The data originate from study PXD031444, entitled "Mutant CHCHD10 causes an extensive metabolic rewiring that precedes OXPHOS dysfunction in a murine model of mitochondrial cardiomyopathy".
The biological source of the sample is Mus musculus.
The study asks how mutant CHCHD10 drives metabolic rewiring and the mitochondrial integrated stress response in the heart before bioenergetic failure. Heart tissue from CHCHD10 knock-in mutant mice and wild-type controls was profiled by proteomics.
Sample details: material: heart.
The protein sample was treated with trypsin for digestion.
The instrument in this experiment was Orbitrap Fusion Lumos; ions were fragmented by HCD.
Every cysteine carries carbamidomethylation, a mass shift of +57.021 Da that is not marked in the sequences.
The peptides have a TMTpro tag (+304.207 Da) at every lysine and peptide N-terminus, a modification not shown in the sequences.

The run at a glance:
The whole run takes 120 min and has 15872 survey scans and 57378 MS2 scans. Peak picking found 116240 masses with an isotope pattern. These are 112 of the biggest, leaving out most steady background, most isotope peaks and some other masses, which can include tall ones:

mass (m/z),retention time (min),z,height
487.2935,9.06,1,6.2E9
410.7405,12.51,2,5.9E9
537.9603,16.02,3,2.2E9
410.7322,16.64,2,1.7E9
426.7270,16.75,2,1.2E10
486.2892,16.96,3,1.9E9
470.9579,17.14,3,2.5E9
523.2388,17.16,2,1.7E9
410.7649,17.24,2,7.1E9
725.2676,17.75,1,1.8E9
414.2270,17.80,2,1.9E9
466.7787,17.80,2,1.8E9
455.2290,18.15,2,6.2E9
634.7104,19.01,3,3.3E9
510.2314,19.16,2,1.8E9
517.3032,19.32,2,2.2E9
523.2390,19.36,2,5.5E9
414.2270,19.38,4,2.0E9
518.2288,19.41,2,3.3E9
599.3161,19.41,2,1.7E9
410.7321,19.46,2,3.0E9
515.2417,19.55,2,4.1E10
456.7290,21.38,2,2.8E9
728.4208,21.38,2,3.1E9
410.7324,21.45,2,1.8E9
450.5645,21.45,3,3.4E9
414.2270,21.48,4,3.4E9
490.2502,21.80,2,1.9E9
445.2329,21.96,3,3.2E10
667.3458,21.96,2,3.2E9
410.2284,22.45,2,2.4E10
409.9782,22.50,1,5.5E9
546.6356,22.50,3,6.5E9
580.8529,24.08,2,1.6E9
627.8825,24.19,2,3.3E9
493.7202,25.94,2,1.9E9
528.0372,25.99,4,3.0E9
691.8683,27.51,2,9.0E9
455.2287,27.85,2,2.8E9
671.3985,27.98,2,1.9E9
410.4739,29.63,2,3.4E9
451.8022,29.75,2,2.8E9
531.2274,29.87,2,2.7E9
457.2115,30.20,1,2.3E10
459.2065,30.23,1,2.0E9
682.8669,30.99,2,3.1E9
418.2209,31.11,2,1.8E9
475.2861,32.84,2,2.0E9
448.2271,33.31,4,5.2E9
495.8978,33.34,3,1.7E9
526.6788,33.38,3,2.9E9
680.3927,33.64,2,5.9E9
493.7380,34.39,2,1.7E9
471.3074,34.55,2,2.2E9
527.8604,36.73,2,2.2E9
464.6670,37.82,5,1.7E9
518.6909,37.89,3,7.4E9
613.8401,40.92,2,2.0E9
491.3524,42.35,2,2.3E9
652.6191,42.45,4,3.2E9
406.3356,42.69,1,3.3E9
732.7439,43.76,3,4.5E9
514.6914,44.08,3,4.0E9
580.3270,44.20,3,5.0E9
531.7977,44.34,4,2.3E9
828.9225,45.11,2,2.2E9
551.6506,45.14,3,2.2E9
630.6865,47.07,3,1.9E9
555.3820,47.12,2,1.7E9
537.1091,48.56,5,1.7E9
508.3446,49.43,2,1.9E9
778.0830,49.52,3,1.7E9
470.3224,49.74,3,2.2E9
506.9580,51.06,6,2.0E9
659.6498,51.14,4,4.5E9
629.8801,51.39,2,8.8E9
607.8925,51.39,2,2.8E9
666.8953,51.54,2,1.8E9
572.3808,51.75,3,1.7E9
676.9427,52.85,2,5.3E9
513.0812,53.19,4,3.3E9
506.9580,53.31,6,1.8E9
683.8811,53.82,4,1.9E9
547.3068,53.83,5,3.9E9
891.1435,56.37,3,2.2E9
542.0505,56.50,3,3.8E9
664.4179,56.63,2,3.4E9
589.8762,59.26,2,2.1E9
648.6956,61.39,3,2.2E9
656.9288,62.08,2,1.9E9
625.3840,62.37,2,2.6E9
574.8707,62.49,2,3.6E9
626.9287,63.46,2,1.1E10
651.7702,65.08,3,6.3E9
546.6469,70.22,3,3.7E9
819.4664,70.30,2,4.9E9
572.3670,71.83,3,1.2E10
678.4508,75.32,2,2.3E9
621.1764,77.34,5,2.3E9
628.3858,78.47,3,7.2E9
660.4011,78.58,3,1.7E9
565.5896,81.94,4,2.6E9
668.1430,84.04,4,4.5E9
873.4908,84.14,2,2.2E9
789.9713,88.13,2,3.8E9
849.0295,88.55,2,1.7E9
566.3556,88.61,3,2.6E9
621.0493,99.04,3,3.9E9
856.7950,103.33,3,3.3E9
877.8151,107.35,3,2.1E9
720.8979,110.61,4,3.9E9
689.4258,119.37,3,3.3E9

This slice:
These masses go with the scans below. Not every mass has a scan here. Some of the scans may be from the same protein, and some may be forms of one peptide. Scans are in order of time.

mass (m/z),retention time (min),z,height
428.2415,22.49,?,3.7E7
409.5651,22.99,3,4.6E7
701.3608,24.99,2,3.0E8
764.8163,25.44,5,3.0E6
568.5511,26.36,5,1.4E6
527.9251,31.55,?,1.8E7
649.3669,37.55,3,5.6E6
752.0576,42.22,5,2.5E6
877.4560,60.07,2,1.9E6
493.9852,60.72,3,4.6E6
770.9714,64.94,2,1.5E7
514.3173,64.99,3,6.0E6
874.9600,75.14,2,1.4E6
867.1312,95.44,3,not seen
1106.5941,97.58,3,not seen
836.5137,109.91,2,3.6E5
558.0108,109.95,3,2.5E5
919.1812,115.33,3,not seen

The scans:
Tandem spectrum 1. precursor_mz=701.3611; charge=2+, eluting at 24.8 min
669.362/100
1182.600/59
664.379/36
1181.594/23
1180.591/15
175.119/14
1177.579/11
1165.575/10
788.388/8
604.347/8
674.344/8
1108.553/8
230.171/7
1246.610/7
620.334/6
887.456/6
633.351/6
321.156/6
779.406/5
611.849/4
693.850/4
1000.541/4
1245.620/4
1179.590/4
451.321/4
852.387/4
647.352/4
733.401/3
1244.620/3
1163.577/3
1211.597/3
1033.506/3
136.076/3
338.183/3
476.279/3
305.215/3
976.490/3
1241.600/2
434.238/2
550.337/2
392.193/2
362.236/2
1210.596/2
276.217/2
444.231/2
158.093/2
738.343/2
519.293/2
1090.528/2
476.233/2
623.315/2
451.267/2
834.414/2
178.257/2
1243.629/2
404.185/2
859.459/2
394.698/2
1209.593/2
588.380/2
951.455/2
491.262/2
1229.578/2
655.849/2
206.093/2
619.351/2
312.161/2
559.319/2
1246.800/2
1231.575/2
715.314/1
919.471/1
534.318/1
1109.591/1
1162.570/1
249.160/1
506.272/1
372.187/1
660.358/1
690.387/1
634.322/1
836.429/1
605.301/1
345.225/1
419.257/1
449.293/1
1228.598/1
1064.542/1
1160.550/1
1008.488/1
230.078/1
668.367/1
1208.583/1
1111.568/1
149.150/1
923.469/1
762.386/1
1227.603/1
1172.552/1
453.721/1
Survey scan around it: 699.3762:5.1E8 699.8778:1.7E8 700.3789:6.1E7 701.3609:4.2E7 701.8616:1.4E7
Peaks accounted for:
mz,ion
175.119,y1+
338.183,y2+
451.267,y3+
550.337,y4+
664.379,y5+
779.406,y6+
362.236,b1+
419.257,b2+
476.279,b3+
623.315,b4+
738.343,b5+
852.387,b6+
951.455,b7+
1064.542,b8+
1227.603,b9+
158.093,y1-NH3+
321.156,y2-NH3+
434.238,y3-NH3+
647.352,y5-NH3+
762.386,y6-NH3+
919.471,y8-CH4SO+
976.490,y9-CH4SO+
559.319,b4-CH4SO+
605.301,b4-H2O+
674.344,b5-CH4SO+
788.388,b6-CH4SO+
887.456,b7-CH4SO+
1000.541,b8-CH4SO+
1209.593,b9-H2O+
669.362,precursor-CH4SO++
136.076,immonium Y
305.215,cleaved tag
1210.596,b9-H2O+ isotope
1211.597,b9-H2O+ 2nd isotope
1228.598,b9+ isotope
ID: GGGM[+15.9949]DNVLYR [almost certain]
From: Cytochrome c oxidase subunit 7A1, mitochondrial (Cox7a1, P56392)

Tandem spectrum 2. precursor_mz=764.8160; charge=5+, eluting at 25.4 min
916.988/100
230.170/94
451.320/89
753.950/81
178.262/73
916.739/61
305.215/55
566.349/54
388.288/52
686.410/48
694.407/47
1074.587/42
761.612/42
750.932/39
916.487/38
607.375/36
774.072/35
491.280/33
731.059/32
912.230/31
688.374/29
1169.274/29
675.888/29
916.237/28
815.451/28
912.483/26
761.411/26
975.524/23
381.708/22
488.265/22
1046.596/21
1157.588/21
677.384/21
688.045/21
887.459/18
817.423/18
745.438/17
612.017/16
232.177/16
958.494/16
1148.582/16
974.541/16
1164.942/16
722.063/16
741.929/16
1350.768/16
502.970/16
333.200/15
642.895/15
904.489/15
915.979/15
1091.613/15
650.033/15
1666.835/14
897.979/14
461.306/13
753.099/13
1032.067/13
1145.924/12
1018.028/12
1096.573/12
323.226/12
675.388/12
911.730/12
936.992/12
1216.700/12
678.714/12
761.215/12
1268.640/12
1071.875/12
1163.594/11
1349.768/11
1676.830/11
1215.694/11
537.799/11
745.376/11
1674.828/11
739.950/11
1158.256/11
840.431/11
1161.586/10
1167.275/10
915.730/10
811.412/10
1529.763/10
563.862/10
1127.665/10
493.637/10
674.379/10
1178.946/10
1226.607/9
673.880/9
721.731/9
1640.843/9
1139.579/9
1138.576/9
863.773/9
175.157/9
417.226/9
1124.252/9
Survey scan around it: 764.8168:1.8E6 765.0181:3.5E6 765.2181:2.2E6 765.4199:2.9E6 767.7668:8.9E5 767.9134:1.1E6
Peaks accounted for:
mz,ion
451.320,y1+
566.349,y2+
694.407,y3+
563.862,y4++
607.375,y5++
642.895,y6++
686.410,y7++
750.932,y8++
815.451,y9++
936.992,y11++
1157.588,y15++
491.280,b2+
381.708,b4++
417.226,b5++
904.489,b6+
975.524,b7+
488.265,b7++
1074.587,b8+
537.799,b8++
753.950,b9++
502.970,b9+++
612.017,b12+++
974.541,b13++
650.033,b13+++
688.045,b14+++
731.059,b15+++
774.072,b16+++
1268.640,b18++
677.384,y3-NH3+
741.929,y8-H2O++
1148.582,y15-H2O++
745.376,b4-NH3+
887.459,b6-NH3+
958.494,b7-NH3+
745.438,b9-NH3++
1046.596,a8+
761.215,precursor-H2O^5
761.411,precursor-NH3^5
305.215,cleaved tag
688.374,b14+++ isotope
761.612,precursor-NH3^5 isotope
ID: ADRDAAAVKPTENNEEESASKQDK [almost certain]
From: Eukaryotic translation initiation factor 5B (Eif5b, Q05D44)

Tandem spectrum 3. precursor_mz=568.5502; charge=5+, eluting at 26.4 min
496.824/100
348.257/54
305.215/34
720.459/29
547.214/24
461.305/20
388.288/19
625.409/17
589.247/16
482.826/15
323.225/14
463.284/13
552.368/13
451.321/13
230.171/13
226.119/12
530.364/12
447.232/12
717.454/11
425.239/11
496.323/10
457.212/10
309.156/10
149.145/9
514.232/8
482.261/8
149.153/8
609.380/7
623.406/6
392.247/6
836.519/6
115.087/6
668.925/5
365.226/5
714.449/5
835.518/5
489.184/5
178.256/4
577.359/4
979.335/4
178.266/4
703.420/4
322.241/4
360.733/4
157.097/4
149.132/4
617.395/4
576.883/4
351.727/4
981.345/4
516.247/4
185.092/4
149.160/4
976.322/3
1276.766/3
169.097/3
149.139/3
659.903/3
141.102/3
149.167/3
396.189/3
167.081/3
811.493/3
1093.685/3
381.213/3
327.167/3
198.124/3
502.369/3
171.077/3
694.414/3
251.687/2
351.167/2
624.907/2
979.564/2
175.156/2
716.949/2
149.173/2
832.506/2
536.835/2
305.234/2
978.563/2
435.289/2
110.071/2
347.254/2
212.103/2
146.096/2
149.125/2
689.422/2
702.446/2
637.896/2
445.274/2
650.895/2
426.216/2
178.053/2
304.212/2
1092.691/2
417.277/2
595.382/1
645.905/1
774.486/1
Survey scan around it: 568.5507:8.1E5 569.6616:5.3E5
Peaks accounted for:
mz,ion
451.321,y1+
552.368,y2+
623.406,y3+
720.459,y4+
360.733,y4++
576.883,y5++
625.409,y6++
417.277,y6+++
668.925,y7++
717.454,y8++
811.493,y10++
392.247,b1+
463.284,b2+
496.824,b4++
609.380,b6++
659.903,b7++
703.420,b8++
702.446,y4-H2O+
351.727,y4-H2O++
445.274,b2-H2O+
536.835,b5-NH3++
650.895,b7-H2O++
694.414,b8-H2O++
435.289,a2+
309.156,internal PQT-H2O
327.167,internal PQT
617.395,internal SPK
714.449,internal PSPK
305.215,cleaved tag
ID: SAPKPQTSPSPKPATK [almost certain]
From: Adenylyl cyclase-associated protein 1 (Cap1, P40124)

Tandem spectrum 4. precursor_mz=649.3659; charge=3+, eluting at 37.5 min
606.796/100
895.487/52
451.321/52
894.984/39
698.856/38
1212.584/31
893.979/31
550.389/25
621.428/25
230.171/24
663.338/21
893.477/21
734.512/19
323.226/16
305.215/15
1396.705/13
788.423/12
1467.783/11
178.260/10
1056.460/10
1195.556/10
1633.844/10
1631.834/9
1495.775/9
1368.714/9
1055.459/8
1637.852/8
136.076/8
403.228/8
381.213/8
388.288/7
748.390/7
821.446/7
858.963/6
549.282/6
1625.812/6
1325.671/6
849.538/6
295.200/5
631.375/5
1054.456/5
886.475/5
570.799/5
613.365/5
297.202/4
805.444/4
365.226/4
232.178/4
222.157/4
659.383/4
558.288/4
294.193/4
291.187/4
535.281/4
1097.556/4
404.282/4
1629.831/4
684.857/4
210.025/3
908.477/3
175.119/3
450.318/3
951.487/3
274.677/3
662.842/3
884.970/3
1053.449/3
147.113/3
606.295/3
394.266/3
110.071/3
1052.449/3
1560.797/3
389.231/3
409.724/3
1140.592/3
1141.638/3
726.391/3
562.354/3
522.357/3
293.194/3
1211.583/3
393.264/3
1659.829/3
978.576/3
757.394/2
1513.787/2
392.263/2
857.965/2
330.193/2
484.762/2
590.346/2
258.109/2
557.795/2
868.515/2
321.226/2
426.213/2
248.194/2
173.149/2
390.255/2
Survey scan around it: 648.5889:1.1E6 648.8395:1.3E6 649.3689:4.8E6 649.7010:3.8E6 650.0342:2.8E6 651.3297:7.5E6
Peaks accounted for:
mz,ion
451.321,y1+
550.389,y2+
621.428,y3+
734.512,y4+
849.538,y5+
978.576,y6+
1141.638,y7+
274.677,b2++
805.444,b4+
403.228,b4++
484.762,b5++
1097.556,b6+
549.282,b6++
1212.584,b7+
606.796,b7++
1325.671,b8+
663.338,b8++
1396.705,b9+
698.856,b9++
1495.775,b10+
748.390,b10++
659.383,b3-NH3+
330.193,b3-NH3++
788.423,b4-NH3+
951.487,b5-NH3+
1195.556,b7-NH3+
1368.714,a9+
1467.783,a10+
258.109,internal QE
136.076,immonium Y
305.215,cleaved tag
ID: SRQEYEDIAVK [almost certain]
From: UDP-N-acetylglucosamine--peptide N-acetylglucosaminyltransferase 110 kDa subunit (Ogt, Q8CGY8)

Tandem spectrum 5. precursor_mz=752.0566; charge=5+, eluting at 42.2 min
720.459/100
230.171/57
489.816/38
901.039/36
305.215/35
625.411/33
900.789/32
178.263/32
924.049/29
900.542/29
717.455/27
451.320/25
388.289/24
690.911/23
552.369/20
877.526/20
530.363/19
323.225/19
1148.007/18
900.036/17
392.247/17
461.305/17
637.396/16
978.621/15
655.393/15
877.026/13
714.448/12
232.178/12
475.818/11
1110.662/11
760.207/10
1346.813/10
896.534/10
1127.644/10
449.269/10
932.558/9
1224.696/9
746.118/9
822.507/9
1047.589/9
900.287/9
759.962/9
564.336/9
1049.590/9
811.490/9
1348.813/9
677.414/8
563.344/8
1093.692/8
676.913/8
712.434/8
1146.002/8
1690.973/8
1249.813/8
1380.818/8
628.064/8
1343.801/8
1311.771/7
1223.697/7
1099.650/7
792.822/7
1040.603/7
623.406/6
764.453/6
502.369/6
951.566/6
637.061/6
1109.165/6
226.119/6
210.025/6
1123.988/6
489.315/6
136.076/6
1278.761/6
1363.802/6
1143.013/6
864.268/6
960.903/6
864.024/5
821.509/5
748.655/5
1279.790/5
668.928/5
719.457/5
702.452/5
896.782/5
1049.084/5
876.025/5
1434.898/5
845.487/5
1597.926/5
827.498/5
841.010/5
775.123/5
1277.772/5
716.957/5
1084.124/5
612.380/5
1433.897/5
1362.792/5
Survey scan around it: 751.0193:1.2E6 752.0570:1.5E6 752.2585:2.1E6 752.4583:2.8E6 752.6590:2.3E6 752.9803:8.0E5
Compared with scan 3, this peptide measures about 917.53 Da heavier. The peaks in common include scan 3's y1+, y2+, y3+, y4+, y6++, y7++, y8++ and y10++. Shifted by that mass: scan 3's b2+ to 1380.818 (b8+ here).
Peaks accounted for:
mz,ion
451.320,y1+
552.369,y2+
623.406,y3+
720.459,y4+
1249.813,y6+
625.411,y6++
668.928,y7++
1433.897,y8+
717.455,y8++
811.490,y10++
924.049,y12++
792.822,y14+++
392.247,b1+
449.269,b2+
978.621,b4+
489.816,b4++
655.393,b7++
1380.818,b8+
690.911,b8++
637.396,b10+++
712.434,b12+++
746.118,b13+++
775.123,b14+++
702.452,y4-H2O+
1363.802,b8-NH3+
748.655,precursor-NH3^5
714.448,internal PSPK
932.558,internal PKPFSA
305.215,cleaved tag
1434.898,y8+ isotope
ID: SGPKPFSAPKPQTSPSPKPATK [almost certain]
From: Adenylyl cyclase-associated protein 1 (Cap1, P40124)

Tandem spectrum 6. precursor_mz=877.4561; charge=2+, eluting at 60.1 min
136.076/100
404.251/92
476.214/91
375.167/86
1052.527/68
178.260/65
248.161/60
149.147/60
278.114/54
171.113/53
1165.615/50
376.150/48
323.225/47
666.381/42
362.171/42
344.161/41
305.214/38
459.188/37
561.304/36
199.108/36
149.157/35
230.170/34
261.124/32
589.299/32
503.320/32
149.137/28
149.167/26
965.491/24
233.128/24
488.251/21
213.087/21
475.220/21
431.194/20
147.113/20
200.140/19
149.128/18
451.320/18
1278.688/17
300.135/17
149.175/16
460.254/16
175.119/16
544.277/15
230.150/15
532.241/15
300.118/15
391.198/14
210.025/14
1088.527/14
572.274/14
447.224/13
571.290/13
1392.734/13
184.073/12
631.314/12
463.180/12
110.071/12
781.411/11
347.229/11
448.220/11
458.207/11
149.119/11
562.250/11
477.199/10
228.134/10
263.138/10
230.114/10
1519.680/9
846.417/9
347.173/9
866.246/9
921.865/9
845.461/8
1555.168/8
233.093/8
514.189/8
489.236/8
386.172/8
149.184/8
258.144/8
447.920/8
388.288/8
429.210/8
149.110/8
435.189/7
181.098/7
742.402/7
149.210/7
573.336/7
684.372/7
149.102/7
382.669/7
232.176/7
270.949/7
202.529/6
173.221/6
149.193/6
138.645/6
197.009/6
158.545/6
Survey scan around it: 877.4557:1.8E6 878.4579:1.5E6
Peaks accounted for:
mz,ion
175.119,y1+
460.254,y4+
589.299,y5+
1088.527,y10+
666.381,b3+
965.491,b6+
1052.527,b7+
1165.615,b8+
571.290,y5-H2O+
572.274,y5-NH3+
684.372,y6-H2O+
845.461,precursor-CH4SO++
305.214,cleaved tag
ID: LM[+15.9949]TNNASLEDGLR [less likely]
From: Adhesion G-protein coupled receptor G6 (Adgrg6, Q6F3F9), if the peptide is right

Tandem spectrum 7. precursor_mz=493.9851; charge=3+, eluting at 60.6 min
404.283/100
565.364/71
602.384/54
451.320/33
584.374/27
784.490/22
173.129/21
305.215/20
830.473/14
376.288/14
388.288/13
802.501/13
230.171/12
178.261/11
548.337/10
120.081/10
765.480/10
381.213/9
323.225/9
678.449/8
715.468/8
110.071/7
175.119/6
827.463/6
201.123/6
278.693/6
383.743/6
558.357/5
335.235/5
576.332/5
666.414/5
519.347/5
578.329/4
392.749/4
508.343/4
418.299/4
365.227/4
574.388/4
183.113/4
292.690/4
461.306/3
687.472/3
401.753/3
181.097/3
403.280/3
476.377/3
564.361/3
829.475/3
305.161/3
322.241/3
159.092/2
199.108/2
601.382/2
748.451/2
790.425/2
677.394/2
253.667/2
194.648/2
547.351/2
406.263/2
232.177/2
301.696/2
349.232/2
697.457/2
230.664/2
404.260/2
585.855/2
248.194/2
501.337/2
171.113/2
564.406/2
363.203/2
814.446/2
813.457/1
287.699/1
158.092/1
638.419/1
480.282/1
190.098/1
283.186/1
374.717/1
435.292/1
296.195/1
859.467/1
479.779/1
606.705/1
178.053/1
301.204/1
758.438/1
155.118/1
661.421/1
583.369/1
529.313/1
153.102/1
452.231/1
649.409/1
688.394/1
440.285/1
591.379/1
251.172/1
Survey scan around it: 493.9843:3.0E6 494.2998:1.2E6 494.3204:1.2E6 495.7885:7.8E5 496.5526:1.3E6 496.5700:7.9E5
Peaks accounted for:
mz,ion
451.320,y1+
565.364,y2+
283.186,y2++
678.449,y3+
765.480,y4+
404.283,b1+
501.337,b2+
602.384,b3+
715.468,b4+
802.501,b5+
547.351,y2-H2O+
548.337,y2-NH3+
661.421,y3-NH3+
748.451,y4-NH3+
584.374,b3-H2O+
697.457,b4-H2O+
784.490,b5-H2O+
376.288,a1+
574.388,a3+
687.472,a4+
171.113,internal PT-CO
173.129,internal IS-CO
181.097,internal PT-H2O
183.113,internal IS-H2O
199.108,internal PT
201.123,internal IS
305.215,cleaved tag
ID: VPTISINK [almost certain]
From: Adenylyl cyclase-associated protein 1 (Cap1, P40124) (or a close relative)

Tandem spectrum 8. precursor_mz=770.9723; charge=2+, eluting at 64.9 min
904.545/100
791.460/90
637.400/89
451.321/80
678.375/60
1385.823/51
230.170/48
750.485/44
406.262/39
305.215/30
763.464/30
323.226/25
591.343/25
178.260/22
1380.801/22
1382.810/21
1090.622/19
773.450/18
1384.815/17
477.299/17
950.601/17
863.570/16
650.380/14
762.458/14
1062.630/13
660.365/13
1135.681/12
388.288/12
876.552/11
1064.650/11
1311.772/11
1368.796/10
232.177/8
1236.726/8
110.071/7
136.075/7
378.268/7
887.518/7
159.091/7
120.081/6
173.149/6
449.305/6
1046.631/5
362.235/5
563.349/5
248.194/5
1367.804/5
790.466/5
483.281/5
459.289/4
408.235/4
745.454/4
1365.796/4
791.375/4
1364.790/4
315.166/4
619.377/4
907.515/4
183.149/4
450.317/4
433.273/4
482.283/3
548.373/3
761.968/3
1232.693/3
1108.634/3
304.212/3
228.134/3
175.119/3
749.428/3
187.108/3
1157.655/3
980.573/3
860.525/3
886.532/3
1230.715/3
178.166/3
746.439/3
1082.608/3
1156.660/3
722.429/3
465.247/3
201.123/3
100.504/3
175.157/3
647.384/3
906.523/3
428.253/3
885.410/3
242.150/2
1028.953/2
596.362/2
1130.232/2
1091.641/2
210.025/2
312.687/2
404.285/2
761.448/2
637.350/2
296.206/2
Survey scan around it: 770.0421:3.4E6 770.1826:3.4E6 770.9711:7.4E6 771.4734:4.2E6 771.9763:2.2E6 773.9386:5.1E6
Peaks accounted for:
mz,ion
451.321,y1+
637.400,y2+
750.485,y3+
863.570,y4+
950.601,y5+
1064.650,y6+
1135.681,y7+
406.262,b1+
477.299,b2+
591.343,b3+
678.375,b4+
791.460,b5+
904.545,b6+
1090.622,b7+
1046.631,y6-H2O+
459.289,b2-H2O+
660.365,b4-H2O+
773.450,b5-H2O+
886.532,b6-H2O+
887.518,b6-NH3+
378.268,a1+
449.305,a2+
563.349,a3+
650.380,a4+
763.464,a5+
876.552,a6+
1062.630,a7+
761.968,precursor-H2O++
762.458,precursor-NH3++
201.123,internal SL
315.166,internal NSL
428.253,internal NSLL
159.091,immonium W
305.215,cleaved tag
ID: TANSLLWK [almost certain]
From: Carboxylesterase 1D (Ces1d, Q8VCT4)

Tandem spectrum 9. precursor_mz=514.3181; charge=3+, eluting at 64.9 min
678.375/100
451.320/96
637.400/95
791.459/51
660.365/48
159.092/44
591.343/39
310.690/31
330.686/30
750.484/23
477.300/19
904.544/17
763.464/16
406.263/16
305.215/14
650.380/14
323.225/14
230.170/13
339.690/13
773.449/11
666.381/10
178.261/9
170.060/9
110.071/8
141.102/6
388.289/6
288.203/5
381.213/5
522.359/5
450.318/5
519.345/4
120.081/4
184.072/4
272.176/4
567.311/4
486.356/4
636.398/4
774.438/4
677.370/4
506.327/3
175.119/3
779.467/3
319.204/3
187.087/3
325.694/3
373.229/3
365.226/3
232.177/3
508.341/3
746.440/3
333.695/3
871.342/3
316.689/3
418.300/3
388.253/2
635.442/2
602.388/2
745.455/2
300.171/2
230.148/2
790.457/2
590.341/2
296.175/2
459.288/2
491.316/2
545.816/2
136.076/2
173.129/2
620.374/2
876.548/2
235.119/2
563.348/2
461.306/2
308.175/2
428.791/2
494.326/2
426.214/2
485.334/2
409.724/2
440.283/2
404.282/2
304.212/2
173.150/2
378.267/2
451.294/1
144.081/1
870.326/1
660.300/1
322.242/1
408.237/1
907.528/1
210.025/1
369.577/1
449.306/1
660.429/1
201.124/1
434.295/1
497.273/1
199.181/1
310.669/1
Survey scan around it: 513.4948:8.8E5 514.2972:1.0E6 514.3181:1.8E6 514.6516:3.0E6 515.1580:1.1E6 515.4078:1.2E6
Same neutral mass as scan 8, at another charge and at about the same time. Recurring here: that scan's b2+, b3+, b4+, b5+, b6+, y1+, y2+ and y3+.
Peaks accounted for:
mz,ion
451.320,y1+
637.400,y2+
319.204,y2++
750.484,y3+
406.263,b1+
477.300,b2+
591.343,b3+
678.375,b4+
791.459,b5+
904.544,b6+
434.295,y1-NH3+
620.374,y2-NH3+
310.690,y2-NH3++
459.288,b2-H2O+
660.365,b4-H2O+
773.449,b5-H2O+
774.438,b5-NH3+
378.267,a1+
449.306,a2+
563.348,a3+
650.380,a4+
763.464,a5+
876.548,a6+
173.129,internal SL-CO
201.124,internal SL
272.176,internal LW-CO
300.171,internal LW
159.092,immonium W
305.215,cleaved tag
ID: TANSLLWK [almost certain]
From: Carboxylesterase 1D (Ces1d, Q8VCT4)

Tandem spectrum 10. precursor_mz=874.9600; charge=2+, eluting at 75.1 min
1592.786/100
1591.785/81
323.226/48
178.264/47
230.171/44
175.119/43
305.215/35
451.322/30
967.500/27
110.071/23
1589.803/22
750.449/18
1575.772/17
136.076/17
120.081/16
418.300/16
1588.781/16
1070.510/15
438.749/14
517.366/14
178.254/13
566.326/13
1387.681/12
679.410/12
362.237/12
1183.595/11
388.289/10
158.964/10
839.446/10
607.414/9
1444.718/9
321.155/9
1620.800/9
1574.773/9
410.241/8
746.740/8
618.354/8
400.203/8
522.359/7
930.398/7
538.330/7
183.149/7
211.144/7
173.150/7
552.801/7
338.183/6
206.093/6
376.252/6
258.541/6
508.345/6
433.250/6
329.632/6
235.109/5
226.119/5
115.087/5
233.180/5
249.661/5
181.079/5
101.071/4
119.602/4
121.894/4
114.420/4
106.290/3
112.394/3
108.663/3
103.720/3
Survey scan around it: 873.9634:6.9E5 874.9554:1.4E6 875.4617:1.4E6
Peaks accounted for:
mz,ion
175.119,y1+
338.183,y2+
839.446,y7+
1070.510,y9+
1183.595,y10+
1387.681,y12+
362.237,b1+
566.326,b3+
679.410,b4+
750.449,b5+
967.500,b7+
321.155,y2-NH3+
538.330,a3+
120.081,immonium F
136.076,immonium Y
305.215,cleaved tag
ID: GGFLACGPLYAYR [almost certain]
From: Integrin alpha-1 (Itga1, Q3V3R4)

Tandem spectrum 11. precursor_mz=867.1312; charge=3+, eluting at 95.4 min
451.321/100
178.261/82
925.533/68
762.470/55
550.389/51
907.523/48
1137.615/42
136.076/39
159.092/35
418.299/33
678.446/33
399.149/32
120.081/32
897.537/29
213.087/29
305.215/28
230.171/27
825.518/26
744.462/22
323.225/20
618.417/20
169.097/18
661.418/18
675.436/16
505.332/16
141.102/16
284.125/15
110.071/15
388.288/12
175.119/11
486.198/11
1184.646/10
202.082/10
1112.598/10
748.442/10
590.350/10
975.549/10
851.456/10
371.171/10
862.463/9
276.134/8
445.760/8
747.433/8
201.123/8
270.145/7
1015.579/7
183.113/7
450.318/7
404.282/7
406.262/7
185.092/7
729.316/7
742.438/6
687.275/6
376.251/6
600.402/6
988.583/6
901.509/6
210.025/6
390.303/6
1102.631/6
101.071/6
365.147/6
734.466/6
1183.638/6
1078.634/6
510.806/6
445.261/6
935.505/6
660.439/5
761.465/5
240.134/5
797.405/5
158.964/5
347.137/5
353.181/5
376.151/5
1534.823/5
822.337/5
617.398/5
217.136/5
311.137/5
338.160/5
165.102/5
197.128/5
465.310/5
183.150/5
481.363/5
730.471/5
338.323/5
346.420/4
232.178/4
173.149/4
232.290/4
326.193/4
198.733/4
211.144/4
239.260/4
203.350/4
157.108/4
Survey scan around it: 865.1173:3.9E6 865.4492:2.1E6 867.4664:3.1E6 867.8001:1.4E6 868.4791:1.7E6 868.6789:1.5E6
Peaks accounted for:
mz,ion
451.321,y1+
550.389,y2+
678.446,y3+
825.518,y4+
988.583,y5+
1102.631,y6+
418.299,b1+
505.332,b2+
618.417,b3+
675.436,b4+
762.470,b5+
925.533,b6+
1137.615,b8+
660.439,y3-H2O+
661.418,y3-NH3+
600.402,b3-H2O+
744.462,b5-H2O+
907.523,b6-H2O+
390.303,a1+
897.537,a6+
183.113,internal SL-H2O
185.092,internal PD-CO
201.123,internal SL
202.082,internal SN
213.087,internal PD
276.134,internal FQ
311.137,internal YF
347.137,internal SNY-H2O
365.147,internal SNY
376.151,internal YPD
486.198,internal PDWS
687.275,internal PDWSSN
101.071,immonium Q
120.081,immonium F
136.076,immonium Y
159.092,immonium W
305.215,cleaved tag
ID: LSLGSYPDWSSNYFQVK [almost certain]
From: FAD synthase (Flad1, Q8R123)

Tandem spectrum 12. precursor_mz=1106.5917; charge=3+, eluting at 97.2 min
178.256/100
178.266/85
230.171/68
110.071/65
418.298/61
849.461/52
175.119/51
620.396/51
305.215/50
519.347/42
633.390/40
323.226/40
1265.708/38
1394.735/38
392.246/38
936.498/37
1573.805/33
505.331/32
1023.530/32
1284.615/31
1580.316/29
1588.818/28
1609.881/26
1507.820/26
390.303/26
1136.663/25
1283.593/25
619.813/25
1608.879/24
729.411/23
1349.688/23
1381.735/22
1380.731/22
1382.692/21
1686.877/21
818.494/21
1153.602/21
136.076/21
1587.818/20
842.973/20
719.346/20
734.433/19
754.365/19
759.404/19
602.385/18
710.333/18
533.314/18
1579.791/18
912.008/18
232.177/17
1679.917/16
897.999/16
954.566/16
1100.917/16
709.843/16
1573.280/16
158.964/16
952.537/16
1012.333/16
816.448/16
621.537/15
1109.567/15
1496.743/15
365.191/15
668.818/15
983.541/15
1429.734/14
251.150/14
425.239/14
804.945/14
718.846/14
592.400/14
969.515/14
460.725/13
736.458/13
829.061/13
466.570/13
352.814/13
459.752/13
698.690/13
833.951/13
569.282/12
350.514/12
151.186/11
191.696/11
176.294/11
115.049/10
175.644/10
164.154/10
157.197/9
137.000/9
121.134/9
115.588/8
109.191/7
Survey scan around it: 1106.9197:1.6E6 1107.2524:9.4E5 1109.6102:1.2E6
Peaks accounted for:
mz,ion
175.119,y1+
736.458,y3+
952.537,y5+
533.314,y6++
1136.663,y7+
1265.708,y8+
1394.735,y9+
1507.820,y10+
1608.879,y11+
804.945,y11++
1679.917,y12+
392.246,b1+
505.331,b2+
633.390,b3+
734.433,b4+
849.461,b5+
936.498,b6+
1023.530,b7+
1100.917,precursor-NH3+++
305.215,cleaved tag
1609.881,y11+ isotope
ID: SLQTDSSNTDTALATLEEALSEKER [highly likely]
From: ERC protein 2 (Erc2, Q6PH08)

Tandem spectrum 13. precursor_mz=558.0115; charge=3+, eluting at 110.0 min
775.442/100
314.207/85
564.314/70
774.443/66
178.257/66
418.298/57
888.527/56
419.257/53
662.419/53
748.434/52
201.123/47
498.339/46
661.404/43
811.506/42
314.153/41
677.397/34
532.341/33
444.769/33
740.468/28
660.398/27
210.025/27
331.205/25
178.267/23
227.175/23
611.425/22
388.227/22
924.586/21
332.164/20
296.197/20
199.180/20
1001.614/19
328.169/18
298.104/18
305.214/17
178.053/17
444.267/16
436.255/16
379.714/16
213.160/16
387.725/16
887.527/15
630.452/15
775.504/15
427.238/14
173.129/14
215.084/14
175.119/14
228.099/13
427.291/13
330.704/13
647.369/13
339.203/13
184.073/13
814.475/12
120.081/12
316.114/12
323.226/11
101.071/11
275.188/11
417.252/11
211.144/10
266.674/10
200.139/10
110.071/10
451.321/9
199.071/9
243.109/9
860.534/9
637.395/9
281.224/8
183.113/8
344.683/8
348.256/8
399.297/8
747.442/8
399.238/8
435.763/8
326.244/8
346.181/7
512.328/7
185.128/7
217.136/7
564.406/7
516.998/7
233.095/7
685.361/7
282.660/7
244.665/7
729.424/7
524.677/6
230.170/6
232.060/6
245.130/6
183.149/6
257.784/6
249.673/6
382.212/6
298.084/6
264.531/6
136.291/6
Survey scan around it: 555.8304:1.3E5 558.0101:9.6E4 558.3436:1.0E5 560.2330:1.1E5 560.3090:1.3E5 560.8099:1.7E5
Peaks accounted for:
mz,ion
175.119,y1+
498.339,y4+
249.673,y4++
611.425,y5+
740.468,y6+
811.506,y7+
924.586,y8+
436.255,b1+
564.314,b2+
677.397,b3+
748.434,b4+
101.071,immonium Q
305.214,cleaved tag
ID: MQLALAEIPLLR [almost certain]
From: Putative GTP-binding protein 6 (Gtpbp6, Q3U6U5)

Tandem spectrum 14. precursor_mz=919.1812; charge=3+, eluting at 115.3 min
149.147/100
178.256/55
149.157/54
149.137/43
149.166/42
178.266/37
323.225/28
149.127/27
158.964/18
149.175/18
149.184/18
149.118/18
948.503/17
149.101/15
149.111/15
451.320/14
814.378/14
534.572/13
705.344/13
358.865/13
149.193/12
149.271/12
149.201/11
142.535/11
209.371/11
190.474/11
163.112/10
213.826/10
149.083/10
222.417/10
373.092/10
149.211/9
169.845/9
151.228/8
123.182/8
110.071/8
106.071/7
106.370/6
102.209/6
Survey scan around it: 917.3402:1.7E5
Peaks accounted for: nothing assigned
ID: no peptide assigned

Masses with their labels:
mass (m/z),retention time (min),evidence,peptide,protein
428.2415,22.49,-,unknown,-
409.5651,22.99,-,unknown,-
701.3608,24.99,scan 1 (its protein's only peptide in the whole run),GGGM[+15.9949]DNVLYR,Cox7a1 (rests on one peptide)
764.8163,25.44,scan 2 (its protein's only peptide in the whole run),ADRDAAAVKPTENNEEESASKQDK,Eif5b (rests on one peptide)
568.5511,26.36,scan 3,SAPKPQTSPSPKPATK,Cap1
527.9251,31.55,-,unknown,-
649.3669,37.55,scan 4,SRQEYEDIAVK,Ogt
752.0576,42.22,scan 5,SGPKPFSAPKPQTSPSPKPATK,Cap1
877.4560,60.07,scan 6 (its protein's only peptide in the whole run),LM[+15.9949]TNNASLEDGLR (only a guess),"Adgrg6, if the peptide is right (rests on one peptide)"
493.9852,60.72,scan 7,VPTISINK,Cap1 (or a close relative)
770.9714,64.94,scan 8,TANSLLWK,Ces1d
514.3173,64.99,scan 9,TANSLLWK,Ces1d
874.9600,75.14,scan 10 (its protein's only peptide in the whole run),GGFLACGPLYAYR,Itga1 (rests on one peptide)
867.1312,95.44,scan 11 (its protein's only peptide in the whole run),LSLGSYPDWSSNYFQVK,Flad1 (rests on one peptide)
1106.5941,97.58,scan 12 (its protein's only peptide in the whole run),SLQTDSSNTDTALATLEEALSEKER,Erc2 (rests on one peptide)
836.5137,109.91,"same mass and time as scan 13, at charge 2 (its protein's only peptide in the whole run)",MQLALAEIPLLR,Gtpbp6 (rests on one peptide)
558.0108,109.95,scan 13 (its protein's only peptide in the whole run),MQLALAEIPLLR,Gtpbp6 (rests on one peptide)
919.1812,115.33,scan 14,unknown,-

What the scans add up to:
- Scans 3, 5 and 7: 3 peptides of Adenylyl cyclase-associated protein 1 (Cap1, P40124). These scans cover residues 294-315 and 404-411 of its 474 residues. 1 of the peptides could also come from a close relative.